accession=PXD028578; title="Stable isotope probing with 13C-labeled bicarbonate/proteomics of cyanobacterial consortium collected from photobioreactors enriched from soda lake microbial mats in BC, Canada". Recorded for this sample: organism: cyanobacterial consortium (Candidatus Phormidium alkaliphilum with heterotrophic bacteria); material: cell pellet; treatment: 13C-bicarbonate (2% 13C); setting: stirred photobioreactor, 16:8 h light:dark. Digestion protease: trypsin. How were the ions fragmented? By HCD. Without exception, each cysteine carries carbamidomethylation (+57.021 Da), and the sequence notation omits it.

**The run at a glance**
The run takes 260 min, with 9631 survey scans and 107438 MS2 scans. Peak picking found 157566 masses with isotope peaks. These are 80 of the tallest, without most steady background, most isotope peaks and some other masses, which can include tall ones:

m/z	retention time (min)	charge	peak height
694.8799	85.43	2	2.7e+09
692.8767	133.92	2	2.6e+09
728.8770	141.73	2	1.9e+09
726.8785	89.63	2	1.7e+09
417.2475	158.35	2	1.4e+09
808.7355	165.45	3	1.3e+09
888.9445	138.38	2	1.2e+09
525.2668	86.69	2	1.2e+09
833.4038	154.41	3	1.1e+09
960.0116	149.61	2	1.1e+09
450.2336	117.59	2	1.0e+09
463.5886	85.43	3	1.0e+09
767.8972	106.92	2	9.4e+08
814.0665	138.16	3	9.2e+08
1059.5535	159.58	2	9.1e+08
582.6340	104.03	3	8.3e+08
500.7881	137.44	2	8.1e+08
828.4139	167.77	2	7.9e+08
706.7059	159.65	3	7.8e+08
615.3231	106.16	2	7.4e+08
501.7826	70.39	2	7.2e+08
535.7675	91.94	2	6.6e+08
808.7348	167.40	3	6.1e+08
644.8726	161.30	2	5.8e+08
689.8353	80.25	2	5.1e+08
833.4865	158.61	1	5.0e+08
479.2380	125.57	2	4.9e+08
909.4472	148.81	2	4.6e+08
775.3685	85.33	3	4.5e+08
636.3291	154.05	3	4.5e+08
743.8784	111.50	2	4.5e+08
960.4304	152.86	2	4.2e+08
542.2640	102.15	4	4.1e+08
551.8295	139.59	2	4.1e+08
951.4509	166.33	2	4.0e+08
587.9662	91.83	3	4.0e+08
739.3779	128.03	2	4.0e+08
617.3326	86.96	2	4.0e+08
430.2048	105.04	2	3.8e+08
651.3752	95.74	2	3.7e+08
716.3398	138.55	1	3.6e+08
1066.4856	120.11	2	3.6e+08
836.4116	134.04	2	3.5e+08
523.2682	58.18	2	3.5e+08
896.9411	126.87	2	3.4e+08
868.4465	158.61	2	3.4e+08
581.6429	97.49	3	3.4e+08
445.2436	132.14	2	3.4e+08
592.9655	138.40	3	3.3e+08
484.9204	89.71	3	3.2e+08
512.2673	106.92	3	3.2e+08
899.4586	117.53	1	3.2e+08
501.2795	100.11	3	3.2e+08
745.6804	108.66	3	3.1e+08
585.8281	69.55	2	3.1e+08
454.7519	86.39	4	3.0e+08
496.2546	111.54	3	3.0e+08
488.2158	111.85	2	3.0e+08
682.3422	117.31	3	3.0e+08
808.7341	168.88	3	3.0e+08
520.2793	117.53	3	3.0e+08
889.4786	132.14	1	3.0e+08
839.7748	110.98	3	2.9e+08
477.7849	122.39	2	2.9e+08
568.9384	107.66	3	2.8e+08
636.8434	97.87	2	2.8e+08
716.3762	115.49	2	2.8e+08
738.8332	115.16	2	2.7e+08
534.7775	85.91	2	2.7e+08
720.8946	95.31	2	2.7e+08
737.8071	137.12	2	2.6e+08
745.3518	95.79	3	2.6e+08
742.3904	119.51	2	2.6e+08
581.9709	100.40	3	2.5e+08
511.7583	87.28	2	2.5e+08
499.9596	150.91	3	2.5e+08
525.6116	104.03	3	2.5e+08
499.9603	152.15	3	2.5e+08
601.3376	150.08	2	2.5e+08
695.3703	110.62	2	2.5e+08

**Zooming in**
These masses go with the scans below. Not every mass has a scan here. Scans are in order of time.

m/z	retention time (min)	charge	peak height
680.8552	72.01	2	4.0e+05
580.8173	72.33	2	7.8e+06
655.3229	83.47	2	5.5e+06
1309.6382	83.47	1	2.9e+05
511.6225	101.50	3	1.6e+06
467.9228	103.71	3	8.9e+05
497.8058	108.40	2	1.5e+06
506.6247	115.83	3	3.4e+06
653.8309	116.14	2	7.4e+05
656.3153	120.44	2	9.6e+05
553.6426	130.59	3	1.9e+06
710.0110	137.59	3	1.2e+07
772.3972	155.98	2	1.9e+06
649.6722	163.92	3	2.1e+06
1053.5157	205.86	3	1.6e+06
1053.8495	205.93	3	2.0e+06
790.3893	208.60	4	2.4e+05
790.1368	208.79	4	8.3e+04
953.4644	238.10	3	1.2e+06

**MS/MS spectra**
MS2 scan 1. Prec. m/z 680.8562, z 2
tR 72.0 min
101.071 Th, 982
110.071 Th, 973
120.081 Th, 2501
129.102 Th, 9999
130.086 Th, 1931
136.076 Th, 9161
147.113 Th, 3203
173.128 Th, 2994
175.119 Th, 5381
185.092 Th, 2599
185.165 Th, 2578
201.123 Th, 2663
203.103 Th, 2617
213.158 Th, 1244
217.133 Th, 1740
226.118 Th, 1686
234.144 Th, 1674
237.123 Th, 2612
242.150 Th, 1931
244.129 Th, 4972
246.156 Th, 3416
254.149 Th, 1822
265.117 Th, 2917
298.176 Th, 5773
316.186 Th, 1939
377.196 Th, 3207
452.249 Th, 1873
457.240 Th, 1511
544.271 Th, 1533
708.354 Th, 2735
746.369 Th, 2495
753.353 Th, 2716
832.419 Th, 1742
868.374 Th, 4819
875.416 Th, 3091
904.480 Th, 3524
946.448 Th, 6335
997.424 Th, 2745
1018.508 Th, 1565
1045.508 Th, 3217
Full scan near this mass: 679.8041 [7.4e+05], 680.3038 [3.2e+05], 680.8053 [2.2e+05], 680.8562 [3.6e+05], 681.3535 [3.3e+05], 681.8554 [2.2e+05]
Best match: TTIVAEGNEAEVK
Confidence in the match: high, 90%
Alternative assignments: nothing close
Peak annotations: 129.102 -> y1-H2O+; 130.086 -> y1-NH3+; 147.113 -> y1+; 185.092 -> b2-H2O+; 203.103 -> b2+; 298.176 -> b3-H2O+; 316.186 -> b3+; 746.369 -> y7+; 875.416 -> y8+; 946.448 -> y9+; 1045.508 -> y10+

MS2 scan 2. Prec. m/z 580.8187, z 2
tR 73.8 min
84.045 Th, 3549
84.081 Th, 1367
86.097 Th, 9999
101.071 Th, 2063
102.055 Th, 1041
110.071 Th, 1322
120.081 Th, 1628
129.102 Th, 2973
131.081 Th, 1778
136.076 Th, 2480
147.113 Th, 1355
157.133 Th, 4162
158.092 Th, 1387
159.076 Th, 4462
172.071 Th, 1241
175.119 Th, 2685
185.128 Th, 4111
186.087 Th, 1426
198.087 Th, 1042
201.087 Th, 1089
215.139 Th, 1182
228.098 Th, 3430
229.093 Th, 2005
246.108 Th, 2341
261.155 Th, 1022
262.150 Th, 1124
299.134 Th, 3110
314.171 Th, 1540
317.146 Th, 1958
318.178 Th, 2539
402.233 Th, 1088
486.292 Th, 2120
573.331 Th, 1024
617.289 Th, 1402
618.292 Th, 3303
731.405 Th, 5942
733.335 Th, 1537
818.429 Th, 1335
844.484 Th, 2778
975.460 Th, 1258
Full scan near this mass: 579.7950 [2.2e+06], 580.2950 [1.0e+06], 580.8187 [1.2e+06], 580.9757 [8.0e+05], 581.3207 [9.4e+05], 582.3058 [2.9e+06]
Best match: TGSALGTAALGNK
Confidence in the match: very high, 99%
Alternative assignments: nothing close
Peak annotations: 84.081 -> imm. K-NH3; 86.097 -> imm. L/I; 129.102 -> y1-H2O+; 131.081 -> a2+; 147.113 -> y1+; 157.133 -> int(AL-CO); 159.076 -> b2+; 172.071 -> int(GN); 185.128 -> int(AL); 228.098 -> b3-H2O+; 246.108 -> b3+; 261.155 -> y2+; 299.134 -> b4-H2O+; 317.146 -> b4+; 318.178 -> y3+; 573.331 -> y6+; 731.405 -> y8+; 844.484 -> y9+

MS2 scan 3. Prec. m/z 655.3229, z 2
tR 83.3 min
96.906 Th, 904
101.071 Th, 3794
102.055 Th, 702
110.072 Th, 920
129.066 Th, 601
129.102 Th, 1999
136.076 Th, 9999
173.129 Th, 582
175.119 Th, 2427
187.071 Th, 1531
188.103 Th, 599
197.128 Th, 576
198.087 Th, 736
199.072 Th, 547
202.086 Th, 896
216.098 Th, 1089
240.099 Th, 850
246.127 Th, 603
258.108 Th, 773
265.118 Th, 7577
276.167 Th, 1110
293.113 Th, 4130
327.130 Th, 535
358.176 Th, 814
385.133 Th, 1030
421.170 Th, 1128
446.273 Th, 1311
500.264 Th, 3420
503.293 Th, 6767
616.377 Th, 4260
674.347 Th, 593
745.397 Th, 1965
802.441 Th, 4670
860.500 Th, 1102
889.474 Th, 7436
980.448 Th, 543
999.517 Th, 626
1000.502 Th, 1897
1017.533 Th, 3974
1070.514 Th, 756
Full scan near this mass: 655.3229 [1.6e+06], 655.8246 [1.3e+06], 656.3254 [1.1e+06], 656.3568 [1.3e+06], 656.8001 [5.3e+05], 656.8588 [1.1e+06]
Best match: YEQSGELGGLTR
Confidence in the match: very high, 99%
Alternative assignments: nothing close
Peak annotations: 101.071 -> imm. Q; 102.055 -> imm. E; 136.076 -> imm. Y; 175.119 -> y1+; 187.071 -> int(GE); 188.103 -> int(QS-CO); 198.087 -> int(QS-H2O); 216.098 -> int(QS); 240.099 -> int(EQ-H2O); 258.108 -> int(EQ); 265.118 -> a2+; 276.167 -> y2+; 293.113 -> b2+; 421.170 -> b3+; 446.273 -> y4+; 500.264 -> y10-H2O++; 503.293 -> y5+; 616.377 -> y6+; 802.441 -> y8+; 889.474 -> y9+; 999.517 -> y10-H2O+; 1000.502 -> y10-NH3+; 1017.533 -> y10+

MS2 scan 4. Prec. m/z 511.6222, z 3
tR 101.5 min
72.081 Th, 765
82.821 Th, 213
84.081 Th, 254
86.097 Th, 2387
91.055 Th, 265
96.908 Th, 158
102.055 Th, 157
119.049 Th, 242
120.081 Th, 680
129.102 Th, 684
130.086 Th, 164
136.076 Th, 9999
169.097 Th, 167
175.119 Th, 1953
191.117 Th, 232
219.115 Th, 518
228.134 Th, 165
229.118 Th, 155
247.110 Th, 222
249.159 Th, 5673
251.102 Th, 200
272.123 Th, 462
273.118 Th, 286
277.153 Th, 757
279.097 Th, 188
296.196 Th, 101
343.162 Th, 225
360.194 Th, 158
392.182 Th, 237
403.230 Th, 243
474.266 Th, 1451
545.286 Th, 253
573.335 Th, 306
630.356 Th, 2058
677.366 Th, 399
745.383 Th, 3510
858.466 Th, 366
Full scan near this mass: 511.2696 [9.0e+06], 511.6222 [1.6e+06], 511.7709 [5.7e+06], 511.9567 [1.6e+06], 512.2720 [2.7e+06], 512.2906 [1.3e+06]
Best match: M(+15.99)VIPATKVPAFSAGK
Confidence in the match: low, 60%
Alternative assignments: nothing close
Peak annotations: 72.081 -> imm. V; 84.081 -> imm. K-NH3; 86.097 -> imm. L/I; 120.081 -> imm. F; 129.102 -> y1-H2O+; 130.086 -> y1-NH3+; 219.115 -> a2+; 247.110 -> b2+; 296.196 -> b3-CH4SO+; 360.194 -> b3+; 677.366 -> y7+
Probable second peptide in the scan: YLDGVAIDR/2 at m/z 511.27, with 175.119 -> y1+; 277.153 -> b2+; 392.182 -> b3+; 403.230 -> y3+; 474.266 -> y4+; 573.335 -> y5+; 630.356 -> y6+; 745.383 -> y7+; 858.466 -> y8+

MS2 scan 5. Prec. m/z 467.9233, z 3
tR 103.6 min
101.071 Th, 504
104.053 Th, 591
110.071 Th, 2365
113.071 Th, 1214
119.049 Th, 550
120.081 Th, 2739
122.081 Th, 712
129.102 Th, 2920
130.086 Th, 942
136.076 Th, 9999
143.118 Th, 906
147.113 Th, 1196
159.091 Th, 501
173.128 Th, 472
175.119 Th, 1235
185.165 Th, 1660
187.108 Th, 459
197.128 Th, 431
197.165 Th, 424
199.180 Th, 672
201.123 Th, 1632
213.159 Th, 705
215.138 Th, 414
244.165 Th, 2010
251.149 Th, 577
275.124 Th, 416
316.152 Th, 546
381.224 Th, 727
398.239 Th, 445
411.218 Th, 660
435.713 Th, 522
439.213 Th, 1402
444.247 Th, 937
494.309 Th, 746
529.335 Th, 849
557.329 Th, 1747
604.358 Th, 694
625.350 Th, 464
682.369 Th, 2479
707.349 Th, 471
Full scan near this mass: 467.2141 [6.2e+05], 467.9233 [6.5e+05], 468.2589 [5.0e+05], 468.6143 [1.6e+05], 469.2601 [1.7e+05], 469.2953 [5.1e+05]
Best match: not identified

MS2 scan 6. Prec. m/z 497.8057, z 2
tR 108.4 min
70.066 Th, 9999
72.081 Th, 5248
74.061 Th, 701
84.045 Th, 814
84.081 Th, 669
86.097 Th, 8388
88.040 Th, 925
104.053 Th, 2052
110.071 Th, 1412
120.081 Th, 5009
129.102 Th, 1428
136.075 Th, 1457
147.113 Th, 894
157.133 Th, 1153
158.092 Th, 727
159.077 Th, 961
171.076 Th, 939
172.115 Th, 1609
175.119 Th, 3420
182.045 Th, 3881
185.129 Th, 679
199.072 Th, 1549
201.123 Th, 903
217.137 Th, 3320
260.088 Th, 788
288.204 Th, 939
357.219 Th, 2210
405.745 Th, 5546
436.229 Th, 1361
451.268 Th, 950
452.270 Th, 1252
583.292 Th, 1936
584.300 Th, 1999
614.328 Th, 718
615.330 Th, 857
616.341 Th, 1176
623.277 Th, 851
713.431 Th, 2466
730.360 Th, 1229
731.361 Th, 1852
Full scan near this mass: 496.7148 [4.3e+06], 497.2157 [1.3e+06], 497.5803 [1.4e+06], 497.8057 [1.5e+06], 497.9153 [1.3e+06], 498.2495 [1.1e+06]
Best match: IAPPGSALLR
Confidence in the match: moderate, 65%
Alternative assignments: nothing close
Peak annotations: 70.066 -> imm. P; 86.097 -> imm. L/I; 157.133 -> a2+; 158.092 -> y1-NH3+; 159.077 -> int(SA); 175.119 -> y1+; 185.129 -> b2+; 288.204 -> y2+; 357.219 -> y7++; 405.745 -> y8++; 713.431 -> y7+

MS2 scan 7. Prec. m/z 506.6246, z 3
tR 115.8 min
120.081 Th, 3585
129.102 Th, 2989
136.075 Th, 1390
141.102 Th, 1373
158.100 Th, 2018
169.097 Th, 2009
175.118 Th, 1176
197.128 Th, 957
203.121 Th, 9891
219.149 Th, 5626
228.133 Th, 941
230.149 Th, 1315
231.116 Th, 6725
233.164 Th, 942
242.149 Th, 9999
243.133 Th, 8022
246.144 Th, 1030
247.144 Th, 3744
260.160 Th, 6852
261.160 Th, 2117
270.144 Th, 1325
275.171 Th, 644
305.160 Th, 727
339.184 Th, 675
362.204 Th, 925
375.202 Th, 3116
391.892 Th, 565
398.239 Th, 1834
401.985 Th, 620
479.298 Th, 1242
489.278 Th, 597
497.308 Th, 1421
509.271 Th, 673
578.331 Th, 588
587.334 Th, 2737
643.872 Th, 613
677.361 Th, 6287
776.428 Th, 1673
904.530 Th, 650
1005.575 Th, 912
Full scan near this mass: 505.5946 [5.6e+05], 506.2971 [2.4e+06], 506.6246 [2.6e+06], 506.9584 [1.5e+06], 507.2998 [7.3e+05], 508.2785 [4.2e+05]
Best match: MVIPATKVPAFSAGK with an M+1 precursor
Confidence in the match: very high, 99%
Alternative assignments: nothing close
Peak annotations: 120.081 -> imm. F; 129.102 -> y1-H2O+; 203.121 -> a2+; 231.116 -> b2+; 270.144 -> int(PAT); 275.171 -> y3+; 339.184 -> y7++; 362.204 -> y4+; 391.892 -> y12+++; 398.239 -> int(PATK); 497.308 -> int(PATKV); 509.271 -> y5+; 578.331 -> b11++; 587.334 -> y12++; 643.872 -> y13++; 677.361 -> y7+; 776.428 -> y8+; 904.530 -> y9+; 1005.575 -> y10+

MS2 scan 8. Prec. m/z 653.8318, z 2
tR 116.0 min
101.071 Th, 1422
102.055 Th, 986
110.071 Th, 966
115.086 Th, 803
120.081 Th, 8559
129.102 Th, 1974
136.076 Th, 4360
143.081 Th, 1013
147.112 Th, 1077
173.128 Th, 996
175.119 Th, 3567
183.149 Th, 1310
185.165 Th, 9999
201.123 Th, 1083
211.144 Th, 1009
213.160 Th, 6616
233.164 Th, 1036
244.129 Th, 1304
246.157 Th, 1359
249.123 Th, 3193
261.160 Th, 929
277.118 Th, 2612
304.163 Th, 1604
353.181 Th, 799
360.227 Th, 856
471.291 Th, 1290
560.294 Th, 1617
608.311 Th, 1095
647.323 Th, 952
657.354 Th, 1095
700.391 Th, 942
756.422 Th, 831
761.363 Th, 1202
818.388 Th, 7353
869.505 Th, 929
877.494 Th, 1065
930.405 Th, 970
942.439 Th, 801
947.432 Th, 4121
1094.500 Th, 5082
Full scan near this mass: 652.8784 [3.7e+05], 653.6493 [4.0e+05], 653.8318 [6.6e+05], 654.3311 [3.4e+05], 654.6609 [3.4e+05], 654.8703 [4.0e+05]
Best match: VLFEGNSWQAR
Confidence in the match: very high, 99%
Alternative assignments: nothing close
Peak annotations: 101.071 -> imm. Q; 102.055 -> imm. E; 120.081 -> imm. F; 175.119 -> y1+; 185.165 -> a2+; 213.160 -> b2+; 233.164 -> int(LF-CO); 246.157 -> y2+; 249.123 -> int(FE-CO); 261.160 -> int(LF); 277.118 -> int(FE); 360.227 -> b3+; 560.294 -> y4+; 647.323 -> y5+; 761.363 -> y6+; 818.388 -> y7+; 930.405 -> y8-NH3+; 947.432 -> y8+; 1094.500 -> y9+

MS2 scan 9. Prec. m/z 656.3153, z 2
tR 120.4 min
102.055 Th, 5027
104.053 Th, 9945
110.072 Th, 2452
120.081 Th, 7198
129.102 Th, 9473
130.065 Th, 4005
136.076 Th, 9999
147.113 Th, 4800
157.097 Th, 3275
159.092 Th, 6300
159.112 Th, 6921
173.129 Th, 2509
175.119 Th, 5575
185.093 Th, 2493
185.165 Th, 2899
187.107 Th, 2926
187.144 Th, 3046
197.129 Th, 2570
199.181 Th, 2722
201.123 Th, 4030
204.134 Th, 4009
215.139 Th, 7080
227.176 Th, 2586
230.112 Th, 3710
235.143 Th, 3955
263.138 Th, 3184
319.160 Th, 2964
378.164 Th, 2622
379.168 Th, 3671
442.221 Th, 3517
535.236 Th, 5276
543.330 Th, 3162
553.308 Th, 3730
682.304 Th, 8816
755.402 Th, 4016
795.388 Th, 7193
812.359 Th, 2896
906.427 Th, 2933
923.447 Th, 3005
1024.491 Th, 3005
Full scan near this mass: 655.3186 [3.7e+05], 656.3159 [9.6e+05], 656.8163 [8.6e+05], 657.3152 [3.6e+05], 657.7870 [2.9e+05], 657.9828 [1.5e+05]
Best match: VGMTQIFSEDGK
Confidence in the match: very high, 99%
Alternative assignments: nothing close
Peak annotations: 102.055 -> imm. E; 104.053 -> imm. M; 120.081 -> imm. F; 129.102 -> a2+; 147.113 -> y1+; 157.097 -> b2+; 187.107 -> y2-NH3+; 204.134 -> y2+; 230.112 -> int(TQ); 319.160 -> y3+; 535.236 -> y5+; 682.304 -> y6+; 795.388 -> y7+; 906.427 -> y8-NH3+; 923.447 -> y8+; 1024.491 -> y9+

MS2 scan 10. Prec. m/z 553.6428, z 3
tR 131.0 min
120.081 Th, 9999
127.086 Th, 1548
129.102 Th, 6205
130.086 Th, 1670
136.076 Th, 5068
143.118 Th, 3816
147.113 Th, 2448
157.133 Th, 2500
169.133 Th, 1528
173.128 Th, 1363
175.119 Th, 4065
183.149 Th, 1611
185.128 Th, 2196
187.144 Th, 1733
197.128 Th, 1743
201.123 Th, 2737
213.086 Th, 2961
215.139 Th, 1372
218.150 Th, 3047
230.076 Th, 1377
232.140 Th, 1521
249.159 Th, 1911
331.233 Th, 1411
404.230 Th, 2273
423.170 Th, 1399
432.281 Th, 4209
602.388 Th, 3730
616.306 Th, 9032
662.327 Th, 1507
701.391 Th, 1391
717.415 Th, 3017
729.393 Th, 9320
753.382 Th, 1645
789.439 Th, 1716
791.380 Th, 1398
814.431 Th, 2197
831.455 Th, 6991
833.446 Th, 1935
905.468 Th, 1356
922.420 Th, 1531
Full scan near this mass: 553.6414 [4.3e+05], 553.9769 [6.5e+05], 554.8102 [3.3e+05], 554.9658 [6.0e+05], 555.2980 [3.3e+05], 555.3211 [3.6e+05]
Best match: KFGAPDIVNDGITIAK
Confidence in the match: very high, 99%
Alternative assignments: nothing close
Peak annotations: 120.081 -> imm. F; 129.102 -> y1-H2O+; 130.086 -> y1-NH3+; 147.113 -> y1+; 157.133 -> int(IA-CO); 185.128 -> int(IA); 187.144 -> int(IT-CO); 197.128 -> int(IT-H2O); 201.123 -> y2-NH3+; 213.086 -> int(PD); 215.139 -> int(IT); 218.150 -> y2+; 230.076 -> int(ND); 331.233 -> y3+; 404.230 -> b4+; 432.281 -> y4+; 602.388 -> y6+; 616.306 -> b6+; 717.415 -> y7+; 729.393 -> b7+; 814.431 -> y8-NH3+; 831.455 -> y8+

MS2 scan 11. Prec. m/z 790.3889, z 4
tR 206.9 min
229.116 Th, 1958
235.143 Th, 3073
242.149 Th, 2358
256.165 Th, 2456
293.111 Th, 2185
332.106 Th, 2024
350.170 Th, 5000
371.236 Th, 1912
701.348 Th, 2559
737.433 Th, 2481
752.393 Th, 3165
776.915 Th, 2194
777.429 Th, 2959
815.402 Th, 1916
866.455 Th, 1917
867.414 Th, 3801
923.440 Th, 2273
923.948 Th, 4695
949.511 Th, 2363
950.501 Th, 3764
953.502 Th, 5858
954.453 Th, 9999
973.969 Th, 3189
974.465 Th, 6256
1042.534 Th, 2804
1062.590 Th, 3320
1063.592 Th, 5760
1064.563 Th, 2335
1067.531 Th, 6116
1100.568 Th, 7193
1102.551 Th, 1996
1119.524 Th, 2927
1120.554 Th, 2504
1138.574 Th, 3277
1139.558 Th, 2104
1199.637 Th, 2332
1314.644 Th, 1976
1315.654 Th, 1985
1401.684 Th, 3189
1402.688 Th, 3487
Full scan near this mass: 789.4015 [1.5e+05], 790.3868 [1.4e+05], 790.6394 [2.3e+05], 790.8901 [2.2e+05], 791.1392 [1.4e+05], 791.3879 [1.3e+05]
Best match: SVYVGNLSYEVTSEDLSDVFSEYGTIKR with an M+1 precursor
Confidence in the match: high, 90%
Alternative assignments: nothing close
Peak annotations: 332.106 -> int(SED); 350.170 -> b3+; 701.348 -> y12++; 737.433 -> y6+; 815.402 -> y14++; 923.440 -> y16++; 923.948 -> y16++ M+1; 953.502 -> y8+; 973.969 -> y17++; 974.465 -> y17++ M+1; 1100.568 -> y9+; 1199.637 -> y10+; 1314.644 -> y11+; 1315.654 -> y11+ M+1; 1401.684 -> y12+; 1402.688 -> y12+ M+1

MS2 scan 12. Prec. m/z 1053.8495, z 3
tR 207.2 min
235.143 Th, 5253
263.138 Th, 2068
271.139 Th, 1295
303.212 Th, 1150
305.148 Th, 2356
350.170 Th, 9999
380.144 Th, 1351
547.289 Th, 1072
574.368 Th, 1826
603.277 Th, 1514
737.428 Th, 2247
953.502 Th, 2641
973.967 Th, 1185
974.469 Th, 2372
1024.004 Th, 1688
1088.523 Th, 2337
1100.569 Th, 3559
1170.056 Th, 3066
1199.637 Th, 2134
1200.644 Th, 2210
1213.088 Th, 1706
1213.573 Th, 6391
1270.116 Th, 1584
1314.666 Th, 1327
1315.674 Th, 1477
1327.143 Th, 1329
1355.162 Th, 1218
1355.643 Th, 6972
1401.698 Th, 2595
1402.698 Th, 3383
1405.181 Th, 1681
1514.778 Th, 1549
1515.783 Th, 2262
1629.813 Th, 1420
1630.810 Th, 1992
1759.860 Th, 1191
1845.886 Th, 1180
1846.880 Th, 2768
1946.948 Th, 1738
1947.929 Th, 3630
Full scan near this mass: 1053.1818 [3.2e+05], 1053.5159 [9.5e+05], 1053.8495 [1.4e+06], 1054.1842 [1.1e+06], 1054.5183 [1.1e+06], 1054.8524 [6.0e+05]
Best match: SVYVGNLSYEVTSEDLSDVFSEYGTIKR with an M+2 precursor
Confidence in the match: low, 55%
Alternative assignments: SVYVGN(+0.98)LSYEVTSEDLSDVFSEYGTIKR with an M+1 precursor (low, 40%)
Peak annotations for the first candidate: 271.139 -> int(VGN); 303.212 -> y2+; 350.170 -> b3+; 380.144 -> int(SYE); 574.368 -> y5+; 603.277 -> b6-NH3+; 737.428 -> y6+; 953.502 -> y8+; 973.967 -> y17++; 974.469 -> y17++ M+1; 1100.569 -> y9+; 1199.637 -> y10+; 1200.644 -> y10+ M+1; 1314.666 -> y11+; 1315.674 -> y11+ M+1; 1401.698 -> y12+; 1402.698 -> y12+ M+1; 1514.778 -> y13+; 1515.783 -> y13+ M+1; 1629.813 -> y14+; 1630.810 -> y14+ M+1; 1845.886 -> y16+; 1846.880 -> y16+ M+1; 1946.948 -> y17+

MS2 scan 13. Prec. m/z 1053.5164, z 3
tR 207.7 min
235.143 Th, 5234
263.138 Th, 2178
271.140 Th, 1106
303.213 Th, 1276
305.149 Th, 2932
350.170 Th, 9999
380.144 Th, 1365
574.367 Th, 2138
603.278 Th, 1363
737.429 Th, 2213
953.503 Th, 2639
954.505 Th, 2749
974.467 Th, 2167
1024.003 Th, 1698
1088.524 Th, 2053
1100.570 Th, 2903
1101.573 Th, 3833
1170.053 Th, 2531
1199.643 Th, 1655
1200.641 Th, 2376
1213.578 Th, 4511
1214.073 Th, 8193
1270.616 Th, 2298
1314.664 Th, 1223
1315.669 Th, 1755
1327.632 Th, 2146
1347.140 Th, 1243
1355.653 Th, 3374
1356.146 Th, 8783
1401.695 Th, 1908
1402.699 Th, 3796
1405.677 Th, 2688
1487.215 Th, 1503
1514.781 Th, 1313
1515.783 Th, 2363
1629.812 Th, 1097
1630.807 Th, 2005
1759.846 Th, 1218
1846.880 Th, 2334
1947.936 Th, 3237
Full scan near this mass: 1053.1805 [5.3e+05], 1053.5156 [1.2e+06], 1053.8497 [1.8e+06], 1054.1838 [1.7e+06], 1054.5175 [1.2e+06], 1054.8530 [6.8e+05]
Best match: SVYVGNLSYEVTSEDLSDVFSEYGTIKR with an M+1 precursor
Confidence in the match: moderate, 80%
Alternative assignments: SVYVGN(+0.98)LSYEVTSEDLSDVFSEYGTIKR (very low, 5%)
Peak annotations for the first candidate: 271.140 -> int(VGN); 303.213 -> y2+; 350.170 -> b3+; 380.144 -> int(SYE); 574.367 -> y5+; 603.278 -> b6-NH3+; 737.429 -> y6+; 953.503 -> y8+; 954.505 -> y8+ M+1; 1100.570 -> y9+; 1101.573 -> y9+ M+1; 1199.643 -> y10+; 1200.641 -> y10+ M+1; 1314.664 -> y11+; 1315.669 -> y11+ M+1; 1401.695 -> y12+; 1402.699 -> y12+ M+1; 1514.781 -> y13+; 1515.783 -> y13+ M+1; 1629.812 -> y14+; 1630.807 -> y14+ M+1

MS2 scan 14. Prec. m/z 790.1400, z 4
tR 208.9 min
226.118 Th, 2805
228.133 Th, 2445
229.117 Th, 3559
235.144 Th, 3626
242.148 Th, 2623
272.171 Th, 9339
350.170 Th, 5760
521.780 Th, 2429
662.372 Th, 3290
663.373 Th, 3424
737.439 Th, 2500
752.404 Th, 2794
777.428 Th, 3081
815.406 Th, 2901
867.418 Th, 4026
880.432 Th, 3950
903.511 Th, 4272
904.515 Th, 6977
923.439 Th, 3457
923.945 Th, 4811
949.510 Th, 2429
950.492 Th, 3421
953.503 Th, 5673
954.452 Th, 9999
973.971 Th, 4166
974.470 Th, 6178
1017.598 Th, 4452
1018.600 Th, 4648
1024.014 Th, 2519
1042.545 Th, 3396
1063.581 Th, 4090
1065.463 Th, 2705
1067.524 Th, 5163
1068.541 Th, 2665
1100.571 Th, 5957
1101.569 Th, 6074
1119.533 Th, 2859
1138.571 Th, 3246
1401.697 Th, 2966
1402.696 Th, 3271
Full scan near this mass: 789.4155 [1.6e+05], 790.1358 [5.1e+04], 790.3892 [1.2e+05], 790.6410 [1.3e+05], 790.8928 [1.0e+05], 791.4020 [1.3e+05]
Best match: SVYVGNLSYEVTSEDLSDVFSEYGTIKR
Confidence in the match: high, 90%
Alternative assignments: nothing close
Peak annotations: 350.170 -> b3+; 815.406 -> y14++; 923.439 -> y16++; 923.945 -> y16++ M+1; 953.503 -> y8+; 973.971 -> y17++; 974.470 -> y17++ M+1; 1100.571 -> y9+; 1101.569 -> y9+ M+1; 1401.697 -> y12+; 1402.696 -> y12+ M+1

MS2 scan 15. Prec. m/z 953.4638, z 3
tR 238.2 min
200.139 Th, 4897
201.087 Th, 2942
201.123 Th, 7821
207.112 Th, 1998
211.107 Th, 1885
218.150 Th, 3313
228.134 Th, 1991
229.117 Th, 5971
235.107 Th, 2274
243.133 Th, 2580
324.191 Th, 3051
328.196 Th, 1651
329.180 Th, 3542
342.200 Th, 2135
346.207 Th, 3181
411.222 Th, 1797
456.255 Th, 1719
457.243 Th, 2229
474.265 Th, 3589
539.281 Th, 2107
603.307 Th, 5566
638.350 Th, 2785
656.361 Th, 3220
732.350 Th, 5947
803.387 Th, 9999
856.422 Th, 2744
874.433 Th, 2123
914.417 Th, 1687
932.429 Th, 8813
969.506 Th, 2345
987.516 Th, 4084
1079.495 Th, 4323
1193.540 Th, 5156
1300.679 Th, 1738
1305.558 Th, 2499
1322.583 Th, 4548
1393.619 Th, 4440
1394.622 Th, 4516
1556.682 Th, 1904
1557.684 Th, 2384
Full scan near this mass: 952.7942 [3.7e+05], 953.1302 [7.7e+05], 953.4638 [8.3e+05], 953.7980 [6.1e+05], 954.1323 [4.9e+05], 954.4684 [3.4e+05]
Best match: EVLSQVSMLLEAYAENFEAEEQQAK with an M+2 precursor
Confidence in the match: very high, 99%
Alternative assignments: nothing close
Peak annotations: 200.139 -> y2-H2O+; 201.087 -> int(EA); 201.123 -> a2+; 207.112 -> int(AY-CO); 211.107 -> b2-H2O+; 218.150 -> y2+; 228.134 -> int(QV); 229.117 -> b2+; 235.107 -> int(AY); 243.133 -> int(LE); 324.191 -> b3-H2O+; 328.196 -> y3-H2O+; 329.180 -> y3-NH3+; 342.200 -> b3+; 346.207 -> y3+; 411.222 -> b4-H2O+; 456.255 -> y4-H2O+; 457.243 -> y4-NH3+; 474.265 -> y4+; 539.281 -> b5-H2O+; 603.307 -> y5+; 638.350 -> b6-H2O+; 656.361 -> b6+; 732.350 -> y6+; 803.387 -> y7+; 856.422 -> b8-H2O+; 874.433 -> b8+; 914.417 -> y8-H2O+; 932.429 -> y8+; 969.506 -> b9-H2O+; 987.516 -> b9+; 1079.495 -> y9+; 1193.540 -> y10+; 1300.679 -> b12+; 1305.558 -> y11-NH3+; 1322.583 -> y11+; 1393.619 -> y12+; 1394.622 -> y12+ M+1; 1556.682 -> y13+; 1557.684 -> y13+ M+1

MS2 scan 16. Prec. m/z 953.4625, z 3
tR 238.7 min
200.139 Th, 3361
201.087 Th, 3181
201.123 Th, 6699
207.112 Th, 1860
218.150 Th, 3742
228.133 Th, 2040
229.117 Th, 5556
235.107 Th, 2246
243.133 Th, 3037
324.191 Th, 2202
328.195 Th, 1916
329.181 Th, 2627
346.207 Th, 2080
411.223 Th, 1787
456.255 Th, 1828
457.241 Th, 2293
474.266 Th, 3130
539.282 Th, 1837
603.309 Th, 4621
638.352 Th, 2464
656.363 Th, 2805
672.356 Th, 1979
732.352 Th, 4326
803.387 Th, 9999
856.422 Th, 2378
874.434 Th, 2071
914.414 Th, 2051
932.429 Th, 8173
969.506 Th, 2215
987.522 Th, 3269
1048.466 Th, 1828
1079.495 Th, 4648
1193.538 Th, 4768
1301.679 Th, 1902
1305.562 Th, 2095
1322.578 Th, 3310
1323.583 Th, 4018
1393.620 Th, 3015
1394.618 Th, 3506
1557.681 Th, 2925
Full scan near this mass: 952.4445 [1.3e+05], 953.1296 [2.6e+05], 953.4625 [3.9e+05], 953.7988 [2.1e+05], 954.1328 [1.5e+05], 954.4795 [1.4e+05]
Best match: EVLSQVSMLLEAYAENFEAEEQQAK with an M+2 precursor
Confidence in the match: very high, 99%
Alternative assignments: nothing close
Peak annotations: 200.139 -> y2-H2O+; 201.087 -> int(EA); 201.123 -> a2+; 207.112 -> int(AY-CO); 218.150 -> y2+; 228.133 -> int(QV); 229.117 -> b2+; 235.107 -> int(AY); 243.133 -> int(LE); 324.191 -> b3-H2O+; 328.195 -> y3-H2O+; 329.181 -> y3-NH3+; 346.207 -> y3+; 411.223 -> b4-H2O+; 456.255 -> y4-H2O+; 457.241 -> y4-NH3+; 474.266 -> y4+; 539.282 -> b5-H2O+; 603.309 -> y5+; 638.352 -> b6-H2O+; 656.363 -> b6+; 732.352 -> y6+; 803.387 -> y7+; 856.422 -> b8-H2O+; 874.434 -> b8+; 914.414 -> y8-H2O+; 932.429 -> y8+; 969.506 -> b9-H2O+; 987.522 -> b9+; 1079.495 -> y9+; 1193.538 -> y10+; 1305.562 -> y11-NH3+; 1322.578 -> y11+; 1323.583 -> y11+ M+1; 1393.620 -> y12+; 1394.618 -> y12+ M+1

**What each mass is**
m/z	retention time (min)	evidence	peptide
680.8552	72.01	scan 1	TTIVAEGNEAEVK
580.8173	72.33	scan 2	TGSALGTAALGNK
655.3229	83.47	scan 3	YEQSGELGGLTR
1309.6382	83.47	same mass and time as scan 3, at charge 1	YEQSGELGGLTR
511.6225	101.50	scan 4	M(+15.99)VIPATKVPAFSAGK (uncertain)
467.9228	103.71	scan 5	not assigned
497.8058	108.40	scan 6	IAPPGSALLR (uncertain)
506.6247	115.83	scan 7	MVIPATKVPAFSAGK with an M+1 precursor
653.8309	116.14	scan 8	VLFEGNSWQAR
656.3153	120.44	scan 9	VGMTQIFSEDGK
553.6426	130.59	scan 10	KFGAPDIVNDGITIAK
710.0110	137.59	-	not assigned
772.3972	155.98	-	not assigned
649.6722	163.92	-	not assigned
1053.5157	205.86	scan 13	SVYVGNLSYEVTSEDLSDVFSEYGTIKR with an M+1 precursor (uncertain)
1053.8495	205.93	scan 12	SVYVGNLSYEVTSEDLSDVFSEYGTIKR with an M+2 precursor (uncertain)
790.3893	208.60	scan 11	SVYVGNLSYEVTSEDLSDVFSEYGTIKR with an M+1 precursor
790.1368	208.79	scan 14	SVYVGNLSYEVTSEDLSDVFSEYGTIKR
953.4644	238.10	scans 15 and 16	EVLSQVSMLLEAYAENFEAEEQQAK with an M+2 precursor